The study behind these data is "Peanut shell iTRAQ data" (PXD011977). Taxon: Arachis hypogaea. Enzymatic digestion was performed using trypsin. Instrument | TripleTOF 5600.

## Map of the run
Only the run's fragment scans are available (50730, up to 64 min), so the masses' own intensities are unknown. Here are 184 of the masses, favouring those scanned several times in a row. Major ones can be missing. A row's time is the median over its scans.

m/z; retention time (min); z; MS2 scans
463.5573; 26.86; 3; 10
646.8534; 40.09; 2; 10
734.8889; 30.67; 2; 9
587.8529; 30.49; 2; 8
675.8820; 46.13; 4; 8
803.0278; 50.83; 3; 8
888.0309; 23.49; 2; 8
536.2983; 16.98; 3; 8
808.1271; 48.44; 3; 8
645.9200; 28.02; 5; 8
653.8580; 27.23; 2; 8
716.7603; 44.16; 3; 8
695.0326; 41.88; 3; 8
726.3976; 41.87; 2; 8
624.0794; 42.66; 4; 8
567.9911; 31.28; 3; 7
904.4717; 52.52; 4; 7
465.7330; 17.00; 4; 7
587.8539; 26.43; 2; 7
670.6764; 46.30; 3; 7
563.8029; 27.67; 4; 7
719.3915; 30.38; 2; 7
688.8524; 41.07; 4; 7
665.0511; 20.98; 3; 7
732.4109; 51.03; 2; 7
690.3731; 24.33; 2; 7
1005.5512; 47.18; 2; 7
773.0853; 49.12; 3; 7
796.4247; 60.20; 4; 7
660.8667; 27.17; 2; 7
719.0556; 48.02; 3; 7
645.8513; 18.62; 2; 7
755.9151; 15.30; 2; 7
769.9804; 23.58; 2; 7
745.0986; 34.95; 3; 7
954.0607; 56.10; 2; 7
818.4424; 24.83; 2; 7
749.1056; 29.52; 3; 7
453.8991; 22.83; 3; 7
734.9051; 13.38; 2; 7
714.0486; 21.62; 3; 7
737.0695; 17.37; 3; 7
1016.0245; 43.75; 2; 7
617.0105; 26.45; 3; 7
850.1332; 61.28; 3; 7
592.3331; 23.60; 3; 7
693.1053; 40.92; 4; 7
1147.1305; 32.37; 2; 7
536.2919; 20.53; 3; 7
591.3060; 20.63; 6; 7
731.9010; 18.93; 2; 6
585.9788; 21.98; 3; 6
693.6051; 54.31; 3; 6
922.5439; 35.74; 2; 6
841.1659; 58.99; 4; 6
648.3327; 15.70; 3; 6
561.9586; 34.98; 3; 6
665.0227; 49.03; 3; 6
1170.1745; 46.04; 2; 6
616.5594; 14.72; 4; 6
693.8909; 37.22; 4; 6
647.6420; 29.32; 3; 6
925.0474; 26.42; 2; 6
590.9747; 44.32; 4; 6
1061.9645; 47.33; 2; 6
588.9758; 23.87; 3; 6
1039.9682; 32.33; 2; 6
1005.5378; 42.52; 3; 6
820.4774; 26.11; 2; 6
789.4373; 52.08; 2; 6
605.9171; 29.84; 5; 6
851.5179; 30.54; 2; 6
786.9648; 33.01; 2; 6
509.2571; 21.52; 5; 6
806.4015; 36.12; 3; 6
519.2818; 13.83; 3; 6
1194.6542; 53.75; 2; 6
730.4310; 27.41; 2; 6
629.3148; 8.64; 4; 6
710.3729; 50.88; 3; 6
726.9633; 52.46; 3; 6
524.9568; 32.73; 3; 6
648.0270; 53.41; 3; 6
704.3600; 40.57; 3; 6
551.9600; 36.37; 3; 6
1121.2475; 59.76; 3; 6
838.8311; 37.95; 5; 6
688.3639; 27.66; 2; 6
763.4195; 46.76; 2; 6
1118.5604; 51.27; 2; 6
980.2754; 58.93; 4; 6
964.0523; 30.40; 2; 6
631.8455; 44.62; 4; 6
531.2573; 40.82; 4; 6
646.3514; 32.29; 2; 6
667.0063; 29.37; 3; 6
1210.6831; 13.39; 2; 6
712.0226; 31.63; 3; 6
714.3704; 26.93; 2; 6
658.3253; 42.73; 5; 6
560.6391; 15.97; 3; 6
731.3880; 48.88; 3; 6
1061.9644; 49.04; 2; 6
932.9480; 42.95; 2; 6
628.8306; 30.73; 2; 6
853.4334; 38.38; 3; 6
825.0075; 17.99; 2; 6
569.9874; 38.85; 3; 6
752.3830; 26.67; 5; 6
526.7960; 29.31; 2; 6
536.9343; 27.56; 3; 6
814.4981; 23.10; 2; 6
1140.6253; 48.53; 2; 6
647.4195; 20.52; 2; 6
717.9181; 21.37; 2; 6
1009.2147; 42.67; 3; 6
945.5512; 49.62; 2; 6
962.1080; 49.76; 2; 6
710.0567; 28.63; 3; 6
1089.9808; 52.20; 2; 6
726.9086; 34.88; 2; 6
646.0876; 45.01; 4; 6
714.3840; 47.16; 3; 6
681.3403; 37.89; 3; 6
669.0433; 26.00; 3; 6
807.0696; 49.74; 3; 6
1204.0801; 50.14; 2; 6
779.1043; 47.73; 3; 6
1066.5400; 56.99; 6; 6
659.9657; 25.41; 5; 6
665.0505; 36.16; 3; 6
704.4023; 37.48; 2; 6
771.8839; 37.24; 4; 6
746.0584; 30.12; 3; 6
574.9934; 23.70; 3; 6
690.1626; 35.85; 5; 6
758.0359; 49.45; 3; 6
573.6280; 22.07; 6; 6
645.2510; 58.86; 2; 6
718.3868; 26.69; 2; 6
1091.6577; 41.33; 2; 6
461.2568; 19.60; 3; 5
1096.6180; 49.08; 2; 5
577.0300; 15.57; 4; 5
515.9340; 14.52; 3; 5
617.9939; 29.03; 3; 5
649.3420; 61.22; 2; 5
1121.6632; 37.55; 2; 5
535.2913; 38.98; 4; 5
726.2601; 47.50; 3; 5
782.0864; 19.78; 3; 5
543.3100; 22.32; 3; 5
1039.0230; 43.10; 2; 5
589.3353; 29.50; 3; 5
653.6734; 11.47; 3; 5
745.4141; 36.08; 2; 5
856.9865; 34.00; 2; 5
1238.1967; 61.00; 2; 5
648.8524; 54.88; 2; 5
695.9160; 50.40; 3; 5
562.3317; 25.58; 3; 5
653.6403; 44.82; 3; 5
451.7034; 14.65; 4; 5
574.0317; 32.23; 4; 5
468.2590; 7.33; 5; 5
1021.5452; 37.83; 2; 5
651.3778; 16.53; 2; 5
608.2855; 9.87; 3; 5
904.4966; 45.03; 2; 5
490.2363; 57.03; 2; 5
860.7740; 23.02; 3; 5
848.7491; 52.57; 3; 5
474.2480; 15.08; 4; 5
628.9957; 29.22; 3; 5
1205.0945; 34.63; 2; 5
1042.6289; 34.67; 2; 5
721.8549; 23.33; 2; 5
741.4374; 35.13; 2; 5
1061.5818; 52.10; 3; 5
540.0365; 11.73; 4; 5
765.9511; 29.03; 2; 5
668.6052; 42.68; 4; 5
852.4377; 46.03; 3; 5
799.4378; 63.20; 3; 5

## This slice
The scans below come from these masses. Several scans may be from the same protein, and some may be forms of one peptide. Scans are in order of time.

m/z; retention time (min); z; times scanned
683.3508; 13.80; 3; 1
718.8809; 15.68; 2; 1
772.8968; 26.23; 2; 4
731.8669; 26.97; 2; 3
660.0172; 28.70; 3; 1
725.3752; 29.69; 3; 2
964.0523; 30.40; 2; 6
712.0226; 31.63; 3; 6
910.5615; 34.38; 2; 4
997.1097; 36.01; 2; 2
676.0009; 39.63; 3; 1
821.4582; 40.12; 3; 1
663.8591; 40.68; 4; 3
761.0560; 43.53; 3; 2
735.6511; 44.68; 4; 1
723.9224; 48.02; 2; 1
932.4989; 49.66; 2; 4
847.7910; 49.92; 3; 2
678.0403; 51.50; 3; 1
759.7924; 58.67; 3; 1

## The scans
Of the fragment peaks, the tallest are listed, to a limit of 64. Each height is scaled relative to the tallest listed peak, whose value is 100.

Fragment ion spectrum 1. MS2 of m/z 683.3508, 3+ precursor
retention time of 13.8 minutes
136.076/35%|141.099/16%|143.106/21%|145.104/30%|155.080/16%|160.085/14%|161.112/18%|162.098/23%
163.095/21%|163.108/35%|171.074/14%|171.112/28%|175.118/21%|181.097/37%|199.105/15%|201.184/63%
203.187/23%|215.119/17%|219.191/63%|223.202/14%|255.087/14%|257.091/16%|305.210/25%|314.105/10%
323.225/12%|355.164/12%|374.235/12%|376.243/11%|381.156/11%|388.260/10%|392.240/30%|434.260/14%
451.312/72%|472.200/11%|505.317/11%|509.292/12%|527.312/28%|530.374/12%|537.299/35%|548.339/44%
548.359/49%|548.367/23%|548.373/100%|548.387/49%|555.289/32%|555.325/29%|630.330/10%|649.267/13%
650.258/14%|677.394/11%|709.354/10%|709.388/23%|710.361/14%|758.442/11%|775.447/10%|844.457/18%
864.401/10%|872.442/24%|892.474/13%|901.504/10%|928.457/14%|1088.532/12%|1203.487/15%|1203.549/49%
Peaks accounted for:
mz,ion
451.312,y1
548.373,y2
392.240,b1
709.388,b4
872.442,b5
1088.532,b7
1203.549,b8
537.299,b2-H2O
527.312,a2
844.457,a5
136.076,immonium Y
Putative peptide: [iTRAQ8plex]-SYPGYTDDPTVPK[iTRAQ8plex]
Certainty: 0.99
Protein: Glucose-6-phosphate 1-dehydrogenase (Ahy_A09g046388, A0A445BPS8)

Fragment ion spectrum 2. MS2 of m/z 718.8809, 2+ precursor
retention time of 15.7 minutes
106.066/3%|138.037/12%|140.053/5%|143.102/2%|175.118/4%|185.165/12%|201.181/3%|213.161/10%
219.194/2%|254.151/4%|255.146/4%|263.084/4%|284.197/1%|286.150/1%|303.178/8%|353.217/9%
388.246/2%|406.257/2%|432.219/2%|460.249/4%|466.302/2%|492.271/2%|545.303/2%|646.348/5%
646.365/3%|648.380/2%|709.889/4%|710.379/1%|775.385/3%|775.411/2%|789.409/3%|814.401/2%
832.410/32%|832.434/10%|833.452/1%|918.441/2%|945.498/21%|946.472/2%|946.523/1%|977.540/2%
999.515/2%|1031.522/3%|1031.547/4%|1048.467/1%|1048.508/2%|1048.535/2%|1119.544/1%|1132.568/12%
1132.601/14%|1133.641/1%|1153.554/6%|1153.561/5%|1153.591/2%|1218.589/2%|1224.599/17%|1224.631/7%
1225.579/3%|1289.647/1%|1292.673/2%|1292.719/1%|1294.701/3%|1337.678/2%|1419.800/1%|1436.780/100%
Peaks accounted for:
mz,ion
175.118,y1
460.249,y4
789.409,y7
918.441,y8
1031.547,y9
406.257,b1
648.380,b3
977.540,b6
255.146,y2-NH3
709.889,prec-H2O 2+
710.379,prec-NH3 2+
1436.780,prec
Putative peptide: [iTRAQ8plex]-TLESLETSPR
Certainty: 0.90
Protein: Peptidyl-prolyl cis-trans isomerase (Ahy_A09g045088, A0A445BLI6)

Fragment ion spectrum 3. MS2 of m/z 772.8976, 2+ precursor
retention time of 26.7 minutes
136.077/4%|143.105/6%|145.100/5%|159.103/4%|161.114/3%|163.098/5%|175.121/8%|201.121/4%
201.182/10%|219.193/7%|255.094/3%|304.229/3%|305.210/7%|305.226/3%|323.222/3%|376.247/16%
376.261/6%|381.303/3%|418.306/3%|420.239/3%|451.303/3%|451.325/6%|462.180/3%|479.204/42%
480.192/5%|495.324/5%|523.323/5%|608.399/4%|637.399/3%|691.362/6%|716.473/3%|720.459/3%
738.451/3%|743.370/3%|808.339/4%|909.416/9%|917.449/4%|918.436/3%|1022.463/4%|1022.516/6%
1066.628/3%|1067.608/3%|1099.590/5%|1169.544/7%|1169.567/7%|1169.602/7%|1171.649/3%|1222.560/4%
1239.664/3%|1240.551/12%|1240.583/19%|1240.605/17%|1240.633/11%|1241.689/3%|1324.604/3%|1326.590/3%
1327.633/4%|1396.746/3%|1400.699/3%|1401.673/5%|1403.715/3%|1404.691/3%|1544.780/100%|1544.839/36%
Peaks accounted for:
mz,ion
175.121,y1
479.204,y4
909.416,y8
1022.516,y9
1169.567,y10
376.247,b1
523.323,b2
1066.628,b7
462.180,y4-NH3
495.324,a2
608.399,a3
Putative peptide: [iTRAQ8plex]-AFLTTLDGSC[Carbamidomethyl]R
Certainty: 0.99
Protein: Porphobilinogen deaminase, chloroplastic (Ahy_A05g024754, A0A445D6W1)

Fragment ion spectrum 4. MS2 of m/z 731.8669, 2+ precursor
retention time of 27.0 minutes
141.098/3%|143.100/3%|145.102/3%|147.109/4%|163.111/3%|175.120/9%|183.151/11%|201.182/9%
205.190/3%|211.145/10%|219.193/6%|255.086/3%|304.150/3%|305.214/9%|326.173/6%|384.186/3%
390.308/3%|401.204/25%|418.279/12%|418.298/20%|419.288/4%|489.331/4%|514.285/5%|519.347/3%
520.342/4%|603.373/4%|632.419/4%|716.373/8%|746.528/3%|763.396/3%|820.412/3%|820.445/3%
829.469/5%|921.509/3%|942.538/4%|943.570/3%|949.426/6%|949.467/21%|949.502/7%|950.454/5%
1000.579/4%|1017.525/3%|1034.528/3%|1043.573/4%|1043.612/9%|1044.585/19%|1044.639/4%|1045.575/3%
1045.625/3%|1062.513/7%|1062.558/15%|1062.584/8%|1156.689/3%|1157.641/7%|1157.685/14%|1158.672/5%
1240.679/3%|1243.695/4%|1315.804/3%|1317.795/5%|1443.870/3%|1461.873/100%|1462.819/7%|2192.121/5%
Peaks accounted for:
mz,ion
304.150,y3
401.204,y4
514.285,y5
418.298,b1
489.331,b2
603.373,b3
763.396,b4
820.445,b5
949.467,b6
1062.558,b7
390.308,a1
326.173,internal PLD
305.214,tag ion
Putative peptide: [iTRAQ8plex]-IANC[Carbamidomethyl]GELPLDG
Certainty: 0.99
Protein: Peptidyl-prolyl cis-trans isomerase (Ahy_A09g045088, A0A445BLI6)

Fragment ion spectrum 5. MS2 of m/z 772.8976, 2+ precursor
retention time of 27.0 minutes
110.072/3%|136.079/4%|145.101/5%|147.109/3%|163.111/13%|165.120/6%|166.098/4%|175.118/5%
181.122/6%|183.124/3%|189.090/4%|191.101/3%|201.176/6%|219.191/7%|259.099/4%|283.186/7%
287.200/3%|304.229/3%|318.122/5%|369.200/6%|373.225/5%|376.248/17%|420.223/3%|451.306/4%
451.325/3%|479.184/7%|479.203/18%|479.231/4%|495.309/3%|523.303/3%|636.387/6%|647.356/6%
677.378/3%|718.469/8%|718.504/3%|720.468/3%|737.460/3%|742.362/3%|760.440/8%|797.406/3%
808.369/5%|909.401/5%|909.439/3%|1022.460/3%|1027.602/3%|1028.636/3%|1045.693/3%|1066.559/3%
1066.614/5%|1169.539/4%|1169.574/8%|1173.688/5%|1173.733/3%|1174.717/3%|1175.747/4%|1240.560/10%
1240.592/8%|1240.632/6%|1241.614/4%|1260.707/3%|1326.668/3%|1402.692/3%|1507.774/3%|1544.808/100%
The same precursor as scan 3 and at about the same time. Recurring here: scan 3's b1, b7, y1, y4, y8 and y10.
Peaks accounted for:
mz,ion
175.118,y1
479.203,y4
808.369,y7
909.401,y8
1169.574,y10
376.248,b1
737.460,b4
1066.614,b7
318.122,y2-NH3
1544.808,prec
Putative peptide: [iTRAQ8plex]-AFLTTLDGSC[Carbamidomethyl]R
Certainty: 0.99
Protein: Porphobilinogen deaminase, chloroplastic (Ahy_A05g024754, A0A445D6W1)

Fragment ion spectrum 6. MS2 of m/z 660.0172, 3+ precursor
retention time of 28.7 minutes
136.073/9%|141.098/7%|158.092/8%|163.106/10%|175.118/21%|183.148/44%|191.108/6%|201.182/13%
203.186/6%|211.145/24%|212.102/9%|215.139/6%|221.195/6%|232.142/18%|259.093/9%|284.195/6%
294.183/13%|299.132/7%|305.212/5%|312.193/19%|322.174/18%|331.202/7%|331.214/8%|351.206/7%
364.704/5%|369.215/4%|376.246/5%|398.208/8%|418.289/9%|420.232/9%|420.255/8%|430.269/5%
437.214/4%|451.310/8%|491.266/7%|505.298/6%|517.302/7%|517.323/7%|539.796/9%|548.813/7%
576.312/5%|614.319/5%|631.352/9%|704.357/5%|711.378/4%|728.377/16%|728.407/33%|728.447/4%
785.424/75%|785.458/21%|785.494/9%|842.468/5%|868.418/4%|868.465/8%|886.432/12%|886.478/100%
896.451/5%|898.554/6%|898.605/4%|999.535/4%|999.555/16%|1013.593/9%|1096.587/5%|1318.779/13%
Peaks accounted for:
mz,ion
175.118,y1
517.302,y5
376.246,b1
505.298,b2
158.092,y1-NH3
842.468,y9-NH3
728.407,y16-H2O 2+
305.212,tag ion
Putative peptide: [iTRAQ8plex]-AEISGASAQALASGLATR
Certainty: 0.60
Other possibilities: anything else - 0.40
Protein: Methyltransferase type 11 domain-containing protein (Ahy_A08g038359, A0A445BT88), if the peptide is right

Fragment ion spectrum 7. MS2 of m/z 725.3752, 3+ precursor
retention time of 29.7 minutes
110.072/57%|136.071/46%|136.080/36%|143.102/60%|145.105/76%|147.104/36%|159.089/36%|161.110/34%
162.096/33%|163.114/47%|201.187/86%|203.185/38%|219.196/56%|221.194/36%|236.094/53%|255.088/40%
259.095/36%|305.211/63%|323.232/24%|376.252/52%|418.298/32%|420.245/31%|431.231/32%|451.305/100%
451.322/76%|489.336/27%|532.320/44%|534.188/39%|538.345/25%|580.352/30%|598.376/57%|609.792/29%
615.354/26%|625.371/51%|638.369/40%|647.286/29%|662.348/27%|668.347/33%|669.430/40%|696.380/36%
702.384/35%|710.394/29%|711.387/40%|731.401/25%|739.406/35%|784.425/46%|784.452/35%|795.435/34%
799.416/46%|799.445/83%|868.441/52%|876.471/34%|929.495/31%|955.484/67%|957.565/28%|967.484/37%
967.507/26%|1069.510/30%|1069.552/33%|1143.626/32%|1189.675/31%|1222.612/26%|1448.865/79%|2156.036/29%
Peaks accounted for:
mz,ion
710.394,y6
955.484,y9
1069.552,y10
376.252,b1
668.347,b3
739.406,b4
967.507,b6
110.072,immonium H
305.211,tag ion
Putative peptide: [iTRAQ8plex]-AEYAIDHNSGTGALFFR at M+1
Certainty: 0.60
Other possibilities: anything else - 0.40
Protein: Uncharacterized protein (Ahy_B08g094224, A0A444Y8H9), if the peptide is right

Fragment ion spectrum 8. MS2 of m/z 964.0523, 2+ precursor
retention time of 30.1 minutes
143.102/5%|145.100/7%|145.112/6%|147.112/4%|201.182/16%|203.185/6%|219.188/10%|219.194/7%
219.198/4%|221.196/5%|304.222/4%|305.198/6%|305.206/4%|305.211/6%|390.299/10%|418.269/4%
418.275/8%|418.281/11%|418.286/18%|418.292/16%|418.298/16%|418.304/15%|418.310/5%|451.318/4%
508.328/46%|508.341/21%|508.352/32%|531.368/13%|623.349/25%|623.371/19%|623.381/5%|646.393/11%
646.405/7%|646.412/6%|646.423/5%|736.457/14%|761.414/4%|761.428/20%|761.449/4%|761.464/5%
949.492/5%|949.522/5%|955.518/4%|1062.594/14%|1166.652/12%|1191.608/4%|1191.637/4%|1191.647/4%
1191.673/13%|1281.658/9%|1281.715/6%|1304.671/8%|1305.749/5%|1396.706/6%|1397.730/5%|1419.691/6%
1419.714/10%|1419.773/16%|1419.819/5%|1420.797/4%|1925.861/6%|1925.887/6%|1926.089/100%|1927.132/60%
Peaks accounted for:
mz,ion
451.318,y1
508.341,y2
623.371,y3
736.457,y4
1166.652,y8
1396.706,y10
418.298,b1
646.405,b3
761.428,b4
949.522,b6
1062.594,b7
1191.637,b8
1419.773,b10
390.299,a1
955.518,prec-NH3 2+
305.211,tag ion
Putative peptide: [iTRAQ8plex]-ILDDSTLEIN[Deamidated]GK[iTRAQ8plex]
Certainty: 0.99
Protein: Glyceraldehyde-3-phosphate dehydrogenase (Ahy_B08g090770, A0A444Y0K0)

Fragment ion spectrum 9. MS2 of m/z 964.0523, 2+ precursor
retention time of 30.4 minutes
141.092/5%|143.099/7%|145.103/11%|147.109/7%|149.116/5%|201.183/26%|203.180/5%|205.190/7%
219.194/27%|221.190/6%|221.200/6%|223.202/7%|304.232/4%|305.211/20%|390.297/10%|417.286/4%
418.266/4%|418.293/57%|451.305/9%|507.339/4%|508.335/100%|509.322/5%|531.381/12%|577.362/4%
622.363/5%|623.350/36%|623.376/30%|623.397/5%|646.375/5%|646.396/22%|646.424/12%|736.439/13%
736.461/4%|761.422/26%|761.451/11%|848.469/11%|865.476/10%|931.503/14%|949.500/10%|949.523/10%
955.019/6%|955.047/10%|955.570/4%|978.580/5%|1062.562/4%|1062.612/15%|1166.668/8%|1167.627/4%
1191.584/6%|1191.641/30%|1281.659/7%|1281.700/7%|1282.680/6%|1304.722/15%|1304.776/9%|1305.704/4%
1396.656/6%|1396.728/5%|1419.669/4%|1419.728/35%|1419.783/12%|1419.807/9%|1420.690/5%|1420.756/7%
The same precursor as scan 8 and at about the same time. The peaks in common include scan 8's b6, b7, b8, y2, y3, y4, y8 and y10.
Peaks accounted for:
mz,ion
508.335,y2
623.376,y3
736.461,y4
865.476,y5
978.580,y6
1166.668,y8
1281.700,y9
1396.728,y10
418.293,b1
531.381,b2
646.396,b3
761.422,b4
848.469,b5
949.523,b6
1062.612,b7
1191.641,b8
1304.722,b9
1419.728,b10
931.503,b6-H2O
390.297,a1
955.047,prec-H2O 2+
305.211,tag ion
Putative peptide: [iTRAQ8plex]-ILDDSTLEIN[Deamidated]GK[iTRAQ8plex]
Certainty: 0.98
Protein: Glyceraldehyde-3-phosphate dehydrogenase (Ahy_B08g090770, A0A444Y0K0)

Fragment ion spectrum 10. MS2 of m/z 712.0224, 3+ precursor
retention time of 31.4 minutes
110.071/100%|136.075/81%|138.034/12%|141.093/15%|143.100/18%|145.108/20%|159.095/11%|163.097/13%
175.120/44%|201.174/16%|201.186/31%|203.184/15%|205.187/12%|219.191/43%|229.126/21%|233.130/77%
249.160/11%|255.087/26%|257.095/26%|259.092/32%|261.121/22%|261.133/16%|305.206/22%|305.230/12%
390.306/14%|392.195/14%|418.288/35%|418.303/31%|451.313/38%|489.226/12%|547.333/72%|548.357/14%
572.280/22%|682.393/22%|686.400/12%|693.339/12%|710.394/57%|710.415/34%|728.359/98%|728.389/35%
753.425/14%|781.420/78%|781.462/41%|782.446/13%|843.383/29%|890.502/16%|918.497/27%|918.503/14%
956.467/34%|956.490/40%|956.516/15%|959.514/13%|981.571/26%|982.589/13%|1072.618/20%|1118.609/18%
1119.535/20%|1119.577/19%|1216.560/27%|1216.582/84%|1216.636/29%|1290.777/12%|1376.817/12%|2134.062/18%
Peaks accounted for:
mz,ion
175.120,y1
572.280,y4
728.359,y6
843.383,y7
956.490,y8
1119.535,y9
1216.582,y10
418.303,b1
547.333,b2
710.394,b3
781.420,b4
918.497,b5
229.126,y2-NH3
392.195,y3-NH3
390.306,a1
682.393,a3
2134.062,prec
261.121,internal PY
489.226,internal PYLD
110.071,immonium H
136.075,immonium Y
Putative peptide: [iTRAQ8plex]-LEYAHPYLDGVYYAR
Certainty: 0.99
Protein: Uncharacterized protein (Ahy_B08g094224, A0A444Y8H9)

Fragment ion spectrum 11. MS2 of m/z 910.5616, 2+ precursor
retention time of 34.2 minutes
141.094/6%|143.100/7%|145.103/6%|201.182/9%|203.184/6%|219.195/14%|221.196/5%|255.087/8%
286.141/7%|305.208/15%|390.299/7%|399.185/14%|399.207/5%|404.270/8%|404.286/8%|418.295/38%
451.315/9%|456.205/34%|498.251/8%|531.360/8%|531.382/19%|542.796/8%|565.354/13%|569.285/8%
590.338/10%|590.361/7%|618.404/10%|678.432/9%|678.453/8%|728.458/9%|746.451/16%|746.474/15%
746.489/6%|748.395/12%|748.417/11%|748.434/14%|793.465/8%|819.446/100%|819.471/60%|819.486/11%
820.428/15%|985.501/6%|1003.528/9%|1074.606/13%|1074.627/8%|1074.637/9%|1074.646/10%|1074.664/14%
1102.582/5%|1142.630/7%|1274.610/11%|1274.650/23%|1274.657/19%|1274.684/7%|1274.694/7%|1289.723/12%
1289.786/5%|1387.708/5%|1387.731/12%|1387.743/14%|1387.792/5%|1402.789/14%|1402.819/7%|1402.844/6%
Peaks accounted for:
mz,ion
451.315,y1
565.354,y3
678.453,y4
793.465,y5
1074.646,y8
1289.723,y10
1402.819,y11
418.295,b1
531.382,b2
618.404,b3
746.474,b4
728.458,b4-H2O
390.299,a1
Putative peptide: [iTRAQ8plex]-ILSQPLADIGGK[iTRAQ8plex]
Certainty: 0.99
Protein: Porphobilinogen deaminase, chloroplastic (Ahy_A05g024754, A0A445D6W1)

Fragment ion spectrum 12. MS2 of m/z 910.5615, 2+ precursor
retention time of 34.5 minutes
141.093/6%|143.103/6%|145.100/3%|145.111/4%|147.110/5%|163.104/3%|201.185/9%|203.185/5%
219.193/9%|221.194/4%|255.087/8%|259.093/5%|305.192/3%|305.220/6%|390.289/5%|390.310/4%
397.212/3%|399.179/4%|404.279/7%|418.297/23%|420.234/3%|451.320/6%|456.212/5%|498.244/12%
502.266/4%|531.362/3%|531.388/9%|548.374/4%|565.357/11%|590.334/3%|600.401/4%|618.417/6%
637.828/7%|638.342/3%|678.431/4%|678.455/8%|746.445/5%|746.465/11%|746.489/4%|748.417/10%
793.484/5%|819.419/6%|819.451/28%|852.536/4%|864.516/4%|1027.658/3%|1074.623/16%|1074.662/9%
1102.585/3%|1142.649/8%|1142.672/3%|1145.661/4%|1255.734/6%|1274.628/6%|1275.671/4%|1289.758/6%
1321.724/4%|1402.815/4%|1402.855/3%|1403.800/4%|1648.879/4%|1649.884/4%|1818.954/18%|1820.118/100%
The same precursor as scan 11 and at about the same time. Shared peaks include that scan's b3, b4, y1, y3, y4, y5, y8 and y11.
Peaks accounted for:
mz,ion
451.320,y1
565.357,y3
678.455,y4
793.484,y5
864.516,y6
1074.662,y8
1289.758,y10
1402.815,y11
418.297,b1
531.388,b2
618.417,b3
746.465,b4
1027.658,b7
1142.672,b8
1255.734,b9
600.401,b3-H2O
390.310,a1
1820.118,prec
397.212,internal PLAD
Putative peptide: [iTRAQ8plex]-ILSQPLADIGGK[iTRAQ8plex]
Certainty: 0.99
Protein: Porphobilinogen deaminase, chloroplastic (Ahy_A05g024754, A0A445D6W1)

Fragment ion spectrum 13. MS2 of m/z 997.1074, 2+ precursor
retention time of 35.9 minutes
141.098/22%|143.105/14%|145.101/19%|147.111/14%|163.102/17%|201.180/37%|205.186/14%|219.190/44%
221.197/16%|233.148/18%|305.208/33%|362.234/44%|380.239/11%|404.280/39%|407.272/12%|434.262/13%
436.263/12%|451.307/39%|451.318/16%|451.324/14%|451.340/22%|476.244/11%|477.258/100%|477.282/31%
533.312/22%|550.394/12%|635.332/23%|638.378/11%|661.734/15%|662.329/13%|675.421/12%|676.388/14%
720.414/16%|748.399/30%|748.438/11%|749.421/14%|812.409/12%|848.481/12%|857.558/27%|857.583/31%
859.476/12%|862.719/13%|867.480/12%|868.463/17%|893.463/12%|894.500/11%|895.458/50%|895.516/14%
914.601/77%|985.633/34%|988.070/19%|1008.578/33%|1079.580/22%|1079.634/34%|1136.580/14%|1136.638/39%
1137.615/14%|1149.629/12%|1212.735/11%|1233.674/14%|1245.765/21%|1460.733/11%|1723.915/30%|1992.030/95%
Peaks accounted for:
mz,ion
451.318,y1
550.394,y2
857.583,y5
914.601,y6
985.633,y7
1245.765,y9
362.234,b1
477.258,b2
635.332,b4
1008.578,b7
1136.638,b9
1233.674,b10
Putative peptide: [iTRAQ8plex]-GN[Deamidated]GTIFLAGPPLVK[iTRAQ8plex]
Certainty: 0.99
Protein: methylcrotonoyl-CoA carboxylase (Ahy_B10g103347, A0A444X3D6)

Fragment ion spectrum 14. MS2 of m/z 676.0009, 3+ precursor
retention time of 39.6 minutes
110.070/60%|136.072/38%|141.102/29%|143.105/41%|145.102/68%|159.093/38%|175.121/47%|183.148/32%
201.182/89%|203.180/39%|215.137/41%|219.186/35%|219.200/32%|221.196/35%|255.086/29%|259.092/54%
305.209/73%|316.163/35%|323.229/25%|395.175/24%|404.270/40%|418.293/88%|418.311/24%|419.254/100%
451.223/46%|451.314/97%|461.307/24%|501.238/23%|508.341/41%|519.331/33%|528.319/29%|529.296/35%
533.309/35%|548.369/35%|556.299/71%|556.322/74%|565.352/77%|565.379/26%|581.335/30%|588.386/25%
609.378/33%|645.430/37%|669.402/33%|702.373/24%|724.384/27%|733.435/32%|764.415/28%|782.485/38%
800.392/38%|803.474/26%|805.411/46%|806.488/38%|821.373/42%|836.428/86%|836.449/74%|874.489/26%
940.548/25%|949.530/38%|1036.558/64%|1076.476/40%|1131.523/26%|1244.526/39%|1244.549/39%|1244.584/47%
Peaks accounted for:
mz,ion
175.121,y1
451.223,y3
1076.476,y8
1244.549,y10
419.254,b1
556.322,b2
669.402,b3
782.485,b4
528.319,a2
110.070,immonium H
Putative peptide: [iTRAQ8plex]-NHILPAFESFDFER
Certainty: 0.99
Protein: Calycin-like protein (Ahy_A09g045991, A0A445BNL5)

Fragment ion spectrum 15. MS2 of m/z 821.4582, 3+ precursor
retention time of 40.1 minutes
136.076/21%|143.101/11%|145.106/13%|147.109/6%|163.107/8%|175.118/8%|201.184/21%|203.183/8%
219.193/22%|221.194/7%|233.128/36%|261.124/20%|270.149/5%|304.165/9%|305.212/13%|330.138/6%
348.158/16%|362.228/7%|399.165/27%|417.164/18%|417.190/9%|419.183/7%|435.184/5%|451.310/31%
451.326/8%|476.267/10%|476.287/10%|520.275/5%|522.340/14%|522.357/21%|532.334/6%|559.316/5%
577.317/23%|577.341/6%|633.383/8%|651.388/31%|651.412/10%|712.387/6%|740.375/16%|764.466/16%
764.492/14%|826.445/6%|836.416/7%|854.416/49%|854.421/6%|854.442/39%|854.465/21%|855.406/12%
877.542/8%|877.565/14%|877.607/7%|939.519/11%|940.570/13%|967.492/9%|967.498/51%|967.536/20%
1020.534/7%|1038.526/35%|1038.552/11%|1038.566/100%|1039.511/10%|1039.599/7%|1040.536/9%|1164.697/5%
Peaks accounted for:
mz,ion
451.326,y1
522.357,y2
651.388,y3
764.492,y4
877.565,y5
1164.697,y8
362.228,b1
476.267,b2
577.317,b3
740.375,b4
854.421,b5
967.498,b6
1038.552,b7
633.383,y3-H2O
559.316,b3-H2O
836.416,b5-H2O
1020.534,b7-H2O
712.387,a4
435.184,internal PYSS
136.076,immonium Y
Putative peptide: [iTRAQ8plex]-GNTYNIAPYSSILLEAK[iTRAQ8plex]
Certainty: 0.99
Protein: isoamylase (Ahy_A07g033472, A0A445C9C7)

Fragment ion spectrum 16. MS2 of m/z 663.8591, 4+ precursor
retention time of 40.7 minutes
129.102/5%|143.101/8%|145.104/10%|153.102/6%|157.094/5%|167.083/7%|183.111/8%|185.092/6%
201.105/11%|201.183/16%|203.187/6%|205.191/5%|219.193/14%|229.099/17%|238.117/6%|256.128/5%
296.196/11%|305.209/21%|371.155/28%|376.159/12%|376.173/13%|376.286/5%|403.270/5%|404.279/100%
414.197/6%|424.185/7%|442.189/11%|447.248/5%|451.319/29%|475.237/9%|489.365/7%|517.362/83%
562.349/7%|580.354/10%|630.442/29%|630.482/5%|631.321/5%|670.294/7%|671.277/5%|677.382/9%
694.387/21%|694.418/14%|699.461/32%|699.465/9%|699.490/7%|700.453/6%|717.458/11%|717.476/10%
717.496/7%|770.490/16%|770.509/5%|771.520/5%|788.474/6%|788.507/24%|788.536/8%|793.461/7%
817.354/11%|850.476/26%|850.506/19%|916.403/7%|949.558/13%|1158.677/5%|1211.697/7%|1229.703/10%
Peaks accounted for:
mz,ion
451.319,y1
580.354,y2
694.387,y3
793.461,y4
850.506,y5
949.558,y6
404.279,b1
517.362,b2
630.442,b3
717.476,b4
788.507,b5
1158.677,b9
1229.703,b10
562.349,y2-H2O
677.382,y3-NH3
699.465,b4-H2O
770.509,b5-H2O
1211.697,b10-H2O
376.286,a1
489.365,a2
129.102,internal VG-CO
157.094,internal VG
185.092,internal PS
201.105,internal PM-CO
229.099,internal PM
238.117,internal SAP-H2O
256.128,internal SAP
371.155,internal PSAD
442.189,internal PSADA
475.237,internal PMFV
631.321,internal PMFVVG
305.209,tag ion
Putative peptide: [iTRAQ8plex]-VIISAPSADAPMFVVGVNEK[iTRAQ8plex]
Certainty: 0.99
Protein: Glyceraldehyde-3-phosphate dehydrogenase (Ahy_B08g090770, A0A444Y0K0)

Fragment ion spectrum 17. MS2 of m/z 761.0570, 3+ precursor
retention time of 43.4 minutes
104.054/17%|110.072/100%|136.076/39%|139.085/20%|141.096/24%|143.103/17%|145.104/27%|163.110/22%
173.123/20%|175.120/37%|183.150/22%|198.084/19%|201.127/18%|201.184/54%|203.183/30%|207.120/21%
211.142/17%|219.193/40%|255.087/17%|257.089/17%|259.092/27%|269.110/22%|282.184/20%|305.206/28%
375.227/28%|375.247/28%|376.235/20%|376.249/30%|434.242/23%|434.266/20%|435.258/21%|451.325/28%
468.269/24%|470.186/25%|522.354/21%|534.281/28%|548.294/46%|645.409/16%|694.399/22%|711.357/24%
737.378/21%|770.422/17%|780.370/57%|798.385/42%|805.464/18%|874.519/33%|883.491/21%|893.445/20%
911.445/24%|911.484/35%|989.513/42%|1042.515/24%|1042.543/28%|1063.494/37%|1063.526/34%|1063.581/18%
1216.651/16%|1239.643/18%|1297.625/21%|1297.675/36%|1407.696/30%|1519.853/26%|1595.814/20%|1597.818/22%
Peaks accounted for:
mz,ion
175.120,y1
989.513,y9
548.294,b2
711.357,b3
798.385,b4
911.484,b5
1042.515,b6
1407.696,b9
780.370,b4-H2O
104.054,immonium M
110.072,immonium H
136.076,immonium Y
Putative peptide: [iTRAQ8plex]-ENYSIMHLDLASLDSIR
Certainty: 0.99
Protein: NADPH-protochlorophyllide oxidoreductase (Ahy_B03g066384, A0A445A3V0)

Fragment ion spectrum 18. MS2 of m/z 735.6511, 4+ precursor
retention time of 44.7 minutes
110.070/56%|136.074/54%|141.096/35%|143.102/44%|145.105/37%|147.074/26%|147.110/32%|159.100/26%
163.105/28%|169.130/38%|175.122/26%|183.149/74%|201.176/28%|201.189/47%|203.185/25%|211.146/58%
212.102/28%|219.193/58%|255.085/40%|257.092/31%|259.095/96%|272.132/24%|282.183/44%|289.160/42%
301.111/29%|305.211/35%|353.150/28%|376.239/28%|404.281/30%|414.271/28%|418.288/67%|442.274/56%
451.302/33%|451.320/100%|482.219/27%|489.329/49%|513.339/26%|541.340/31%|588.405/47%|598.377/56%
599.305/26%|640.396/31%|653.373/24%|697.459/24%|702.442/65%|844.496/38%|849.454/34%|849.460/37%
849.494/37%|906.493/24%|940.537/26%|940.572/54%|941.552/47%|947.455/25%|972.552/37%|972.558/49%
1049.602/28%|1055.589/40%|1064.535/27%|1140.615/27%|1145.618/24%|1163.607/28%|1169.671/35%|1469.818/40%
Peaks accounted for:
mz,ion
442.274,b1
541.340,b2
844.496,b5
972.558,b6
414.271,a1
513.339,a2
110.070,immonium H
305.211,tag ion
Putative peptide: [iTRAQ8plex]-HVVFGQVIDGM[Oxidation]DVVK[iTRAQ8plex]TLESLE
Certainty: 0.50
Other possibilities: anything else - 0.50
Protein: Peptidyl-prolyl cis-trans isomerase (Ahy_A09g045088, A0A445BLI6), if the peptide is right

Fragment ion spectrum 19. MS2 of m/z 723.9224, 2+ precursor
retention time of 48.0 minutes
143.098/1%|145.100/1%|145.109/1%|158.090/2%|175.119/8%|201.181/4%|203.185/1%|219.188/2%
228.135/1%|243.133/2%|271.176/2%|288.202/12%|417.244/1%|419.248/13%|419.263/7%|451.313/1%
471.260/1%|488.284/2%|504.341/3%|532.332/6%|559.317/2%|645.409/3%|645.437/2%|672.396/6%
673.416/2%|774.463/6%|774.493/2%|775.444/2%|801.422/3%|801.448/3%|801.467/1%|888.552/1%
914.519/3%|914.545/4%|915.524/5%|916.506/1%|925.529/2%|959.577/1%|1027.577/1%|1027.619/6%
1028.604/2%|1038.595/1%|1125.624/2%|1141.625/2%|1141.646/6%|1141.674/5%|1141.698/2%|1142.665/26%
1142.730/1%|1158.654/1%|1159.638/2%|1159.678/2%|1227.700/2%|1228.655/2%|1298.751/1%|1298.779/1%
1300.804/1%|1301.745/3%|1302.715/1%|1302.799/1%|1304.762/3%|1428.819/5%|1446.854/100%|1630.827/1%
Peaks accounted for:
mz,ion
175.119,y1
288.202,y2
417.244,y3
488.284,y4
559.317,y5
672.396,y6
801.448,y7
914.519,y8
1027.619,y9
419.263,b1
532.332,b2
774.463,b4
1158.654,b8
158.090,y1-NH3
271.176,y2-NH3
471.260,y4-NH3
1141.646,b8-NH3
504.341,a2
915.524,y8 isotope
Putative peptide: [iTRAQ8plex]-NILELAAELR at M+1
Certainty: 0.90
Protein: Uncharacterized protein (Ahy_B08g094224, A0A444Y8H9)

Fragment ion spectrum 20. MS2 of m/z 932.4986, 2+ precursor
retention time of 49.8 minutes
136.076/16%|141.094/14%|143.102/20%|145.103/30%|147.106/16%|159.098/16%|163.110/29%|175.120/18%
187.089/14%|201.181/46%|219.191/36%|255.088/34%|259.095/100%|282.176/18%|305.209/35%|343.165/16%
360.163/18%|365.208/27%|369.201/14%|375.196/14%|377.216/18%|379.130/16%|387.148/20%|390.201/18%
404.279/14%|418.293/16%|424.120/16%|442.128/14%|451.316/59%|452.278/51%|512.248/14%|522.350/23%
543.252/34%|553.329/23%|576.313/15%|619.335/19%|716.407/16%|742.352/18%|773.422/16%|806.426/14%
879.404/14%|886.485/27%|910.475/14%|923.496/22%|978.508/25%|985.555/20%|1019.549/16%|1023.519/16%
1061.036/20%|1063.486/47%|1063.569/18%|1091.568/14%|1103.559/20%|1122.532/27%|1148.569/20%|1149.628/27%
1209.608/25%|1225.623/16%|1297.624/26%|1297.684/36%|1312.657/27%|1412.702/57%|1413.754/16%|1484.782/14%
Peaks accounted for:
mz,ion
175.120,y1
377.216,y3
619.335,y5
978.508,y8
1091.568,y9
1412.702,y12
452.278,b1
553.329,b2
773.422,b4
886.485,b5
985.555,b6
923.496,prec-H2O 2+
136.076,immonium Y
305.209,tag ion
Putative peptide: [iTRAQ8plex]-FTYGLVMEEITTR
Certainty: 0.99
Protein: Uncharacterized protein (Ahy_B08g094224, A0A444Y8H9)

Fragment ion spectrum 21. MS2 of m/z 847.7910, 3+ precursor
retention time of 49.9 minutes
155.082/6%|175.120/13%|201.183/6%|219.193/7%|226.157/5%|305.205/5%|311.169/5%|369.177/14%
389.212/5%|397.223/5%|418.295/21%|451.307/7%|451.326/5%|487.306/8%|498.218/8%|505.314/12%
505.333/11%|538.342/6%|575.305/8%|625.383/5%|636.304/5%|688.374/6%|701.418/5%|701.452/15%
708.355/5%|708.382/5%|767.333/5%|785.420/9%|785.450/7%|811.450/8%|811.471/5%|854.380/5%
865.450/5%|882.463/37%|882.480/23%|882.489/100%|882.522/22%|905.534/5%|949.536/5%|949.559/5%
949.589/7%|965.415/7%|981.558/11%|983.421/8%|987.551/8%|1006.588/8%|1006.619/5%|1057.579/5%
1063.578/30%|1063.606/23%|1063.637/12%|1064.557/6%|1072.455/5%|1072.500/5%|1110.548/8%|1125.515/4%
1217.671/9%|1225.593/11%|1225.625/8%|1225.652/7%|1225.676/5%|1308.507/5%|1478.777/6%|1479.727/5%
Peaks accounted for:
mz,ion
175.120,y1
389.212,y3
688.374,y5
785.420,y6
882.480,y7
981.558,y8
1225.625,y10
1478.777,y13
418.295,b1
505.333,b2
701.452,b4
949.559,b6
1006.588,b7
1063.606,b8
1217.671,b10
865.450,y7-NH3
311.169,internal GPGV
369.177,internal PGVD
397.223,internal PIW
498.218,internal PGVDE
Putative peptide: [iTRAQ8plex]-LSPVFTGGPGVDEVPPIWVDR
Certainty: 0.99
Protein: Uncharacterized protein (Ahy_B08g094224, A0A444Y8H9)
Likely interfering peptide: [iTRAQ8plex]-DTDMSEAASDDPELALALQLSVADSSK[iTRAQ8plex] (4+), giving y3 625.383, y5 811.450, b5 854.380, b6 983.421

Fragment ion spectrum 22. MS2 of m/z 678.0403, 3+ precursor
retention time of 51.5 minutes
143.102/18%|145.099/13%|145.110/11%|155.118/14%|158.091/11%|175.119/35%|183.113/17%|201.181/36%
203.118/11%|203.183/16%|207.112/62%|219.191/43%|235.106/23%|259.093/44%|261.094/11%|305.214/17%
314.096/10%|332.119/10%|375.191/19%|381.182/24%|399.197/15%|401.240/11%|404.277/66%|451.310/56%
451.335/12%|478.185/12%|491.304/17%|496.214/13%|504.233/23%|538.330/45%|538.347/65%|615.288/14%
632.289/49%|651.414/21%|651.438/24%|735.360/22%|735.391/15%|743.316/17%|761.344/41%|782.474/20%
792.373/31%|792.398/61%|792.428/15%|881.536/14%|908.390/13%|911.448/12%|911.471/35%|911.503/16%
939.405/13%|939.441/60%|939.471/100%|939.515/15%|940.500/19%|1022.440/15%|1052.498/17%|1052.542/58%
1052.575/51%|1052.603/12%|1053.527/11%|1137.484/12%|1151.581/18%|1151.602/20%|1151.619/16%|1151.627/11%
Peaks accounted for:
mz,ion
451.310,y1
538.347,y2
651.438,y3
782.474,y4
881.536,y5
404.277,b1
491.304,b2
735.391,b4
792.398,b5
939.471,b6
1052.542,b7
1151.627,b8
911.471,a6
Putative peptide: [iTRAQ8plex]-VSEDGFLVVMLSK[iTRAQ8plex]
Certainty: 0.99
Protein: mitogen-activated protein kinase kinase (Ahy_B04g068937, A0A444ZB48)

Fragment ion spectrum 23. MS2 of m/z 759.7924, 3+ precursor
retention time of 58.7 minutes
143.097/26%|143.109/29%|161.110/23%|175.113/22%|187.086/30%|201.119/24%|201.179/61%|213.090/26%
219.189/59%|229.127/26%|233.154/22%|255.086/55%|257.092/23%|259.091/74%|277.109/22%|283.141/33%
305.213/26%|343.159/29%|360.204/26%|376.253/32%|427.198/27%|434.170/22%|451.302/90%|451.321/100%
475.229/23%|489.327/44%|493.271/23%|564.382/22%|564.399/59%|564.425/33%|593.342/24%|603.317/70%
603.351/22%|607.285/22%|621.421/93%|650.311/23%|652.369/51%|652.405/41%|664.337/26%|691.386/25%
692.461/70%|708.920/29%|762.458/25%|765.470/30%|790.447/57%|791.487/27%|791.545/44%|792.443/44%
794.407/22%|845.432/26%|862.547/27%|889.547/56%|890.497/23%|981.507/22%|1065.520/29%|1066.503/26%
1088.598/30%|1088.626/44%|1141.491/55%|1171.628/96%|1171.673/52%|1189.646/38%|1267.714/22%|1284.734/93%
Peaks accounted for:
mz,ion
451.321,y1
564.399,y2
621.421,y3
692.461,y4
791.545,y5
691.386,b4
790.447,b5
889.547,b6
1088.626,b8
1171.673,b9-H2O
1284.734,b10-H2O
305.213,tag ion
Putative peptide: [iTRAQ8plex]-LSEGVVQATLLAVAGLK[iTRAQ8plex]
Certainty: 0.99
Protein: a variant or close relative of Porphobilinogen deaminase, chloroplastic (Ahy_A05g024754, A0A445D6W1)

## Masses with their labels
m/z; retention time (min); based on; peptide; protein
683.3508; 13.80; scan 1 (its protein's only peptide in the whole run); [iTRAQ8plex]-SYPGYTDDPTVPK[iTRAQ8plex]; Glucose-6-phosphate 1-dehydrogenase (A0A445BPS8) (rests on one peptide)
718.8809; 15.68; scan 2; [iTRAQ8plex]-TLESLETSPR; Peptidyl-prolyl cis-trans isomerase (A0A445BLI6)
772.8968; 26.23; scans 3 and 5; [iTRAQ8plex]-AFLTTLDGSC[Carbamidomethyl]R; Porphobilinogen deaminase, chloroplastic (A0A445D6W1)
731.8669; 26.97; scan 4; [iTRAQ8plex]-IANC[Carbamidomethyl]GELPLDG; Peptidyl-prolyl cis-trans isomerase (A0A445BLI6)
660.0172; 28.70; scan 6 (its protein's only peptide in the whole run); [iTRAQ8plex]-AEISGASAQALASGLATR (uncertain); Methyltransferase type 11 domain-containing protein (A0A445BT88), if the peptide is right (rests on one peptide)
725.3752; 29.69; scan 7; [iTRAQ8plex]-AEYAIDHNSGTGALFFR at M+1 (uncertain); Uncharacterized protein (A0A444Y8H9), if the peptide is right
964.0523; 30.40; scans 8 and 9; [iTRAQ8plex]-ILDDSTLEIN[Deamidated]GK[iTRAQ8plex]; Glyceraldehyde-3-phosphate dehydrogenase (A0A444Y0K0)
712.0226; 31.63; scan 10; [iTRAQ8plex]-LEYAHPYLDGVYYAR; Uncharacterized protein (A0A444Y8H9)
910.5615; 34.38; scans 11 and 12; [iTRAQ8plex]-ILSQPLADIGGK[iTRAQ8plex]; Porphobilinogen deaminase, chloroplastic (A0A445D6W1)
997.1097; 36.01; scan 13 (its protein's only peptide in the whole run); [iTRAQ8plex]-GN[Deamidated]GTIFLAGPPLVK[iTRAQ8plex]; methylcrotonoyl-CoA carboxylase (A0A444X3D6) (rests on one peptide)
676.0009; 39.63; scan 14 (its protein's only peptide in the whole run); [iTRAQ8plex]-NHILPAFESFDFER; Calycin-like protein (A0A445BNL5) (rests on one peptide)
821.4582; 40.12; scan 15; [iTRAQ8plex]-GNTYNIAPYSSILLEAK[iTRAQ8plex]; isoamylase (A0A445C9C7)
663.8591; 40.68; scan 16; [iTRAQ8plex]-VIISAPSADAPMFVVGVNEK[iTRAQ8plex]; Glyceraldehyde-3-phosphate dehydrogenase (A0A444Y0K0)
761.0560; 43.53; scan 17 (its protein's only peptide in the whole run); [iTRAQ8plex]-ENYSIMHLDLASLDSIR; NADPH-protochlorophyllide oxidoreductase (A0A445A3V0) (rests on one peptide)
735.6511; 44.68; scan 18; [iTRAQ8plex]-HVVFGQVIDGM[Oxidation]DVVK[iTRAQ8plex]TLESLE (only a guess); Peptidyl-prolyl cis-trans isomerase (A0A445BLI6), if the peptide is right
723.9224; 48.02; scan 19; [iTRAQ8plex]-NILELAAELR at M+1; Uncharacterized protein (A0A444Y8H9)
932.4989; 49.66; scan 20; [iTRAQ8plex]-FTYGLVMEEITTR; Uncharacterized protein (A0A444Y8H9)
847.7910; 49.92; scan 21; [iTRAQ8plex]-LSPVFTGGPGVDEVPPIWVDR; Uncharacterized protein (A0A444Y8H9)
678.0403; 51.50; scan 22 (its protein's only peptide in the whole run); [iTRAQ8plex]-VSEDGFLVVMLSK[iTRAQ8plex]; mitogen-activated protein kinase kinase (A0A444ZB48) (rests on one peptide)
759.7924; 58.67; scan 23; [iTRAQ8plex]-LSEGVVQATLLAVAGLK[iTRAQ8plex]; a variant or close relative of Porphobilinogen deaminase, chloroplastic (A0A445D6W1)

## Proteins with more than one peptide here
- Scans 2 and 4: 2 peptides of Peptidyl-prolyl cis-trans isomerase (Ahy_A09g045088, A0A445BLI6). These scans cover residues 249-258 and 268-278 of its 278 residues. Scan 18 may belong here too.
- Scans 3, 5, 11, 12 and 23: 3 peptides of Porphobilinogen deaminase, chloroplastic (Ahy_A05g024754, A0A445D6W1) or of its close relatives.
- Scans 8, 9 and 16: 2 peptides of Glyceraldehyde-3-phosphate dehydrogenase (Ahy_B08g090770, A0A444Y0K0). These scans cover residues 68-79 and 126-145 of its 345 residues.
- Scans 10, 19, 20 and 21: 4 peptides of Uncharacterized protein (Ahy_B08g094224, A0A444Y8H9). These scans cover residues 938-952, 966-986, 1003-1015 and 1160-1169 of its 1308 residues. Scan 7 may belong here too.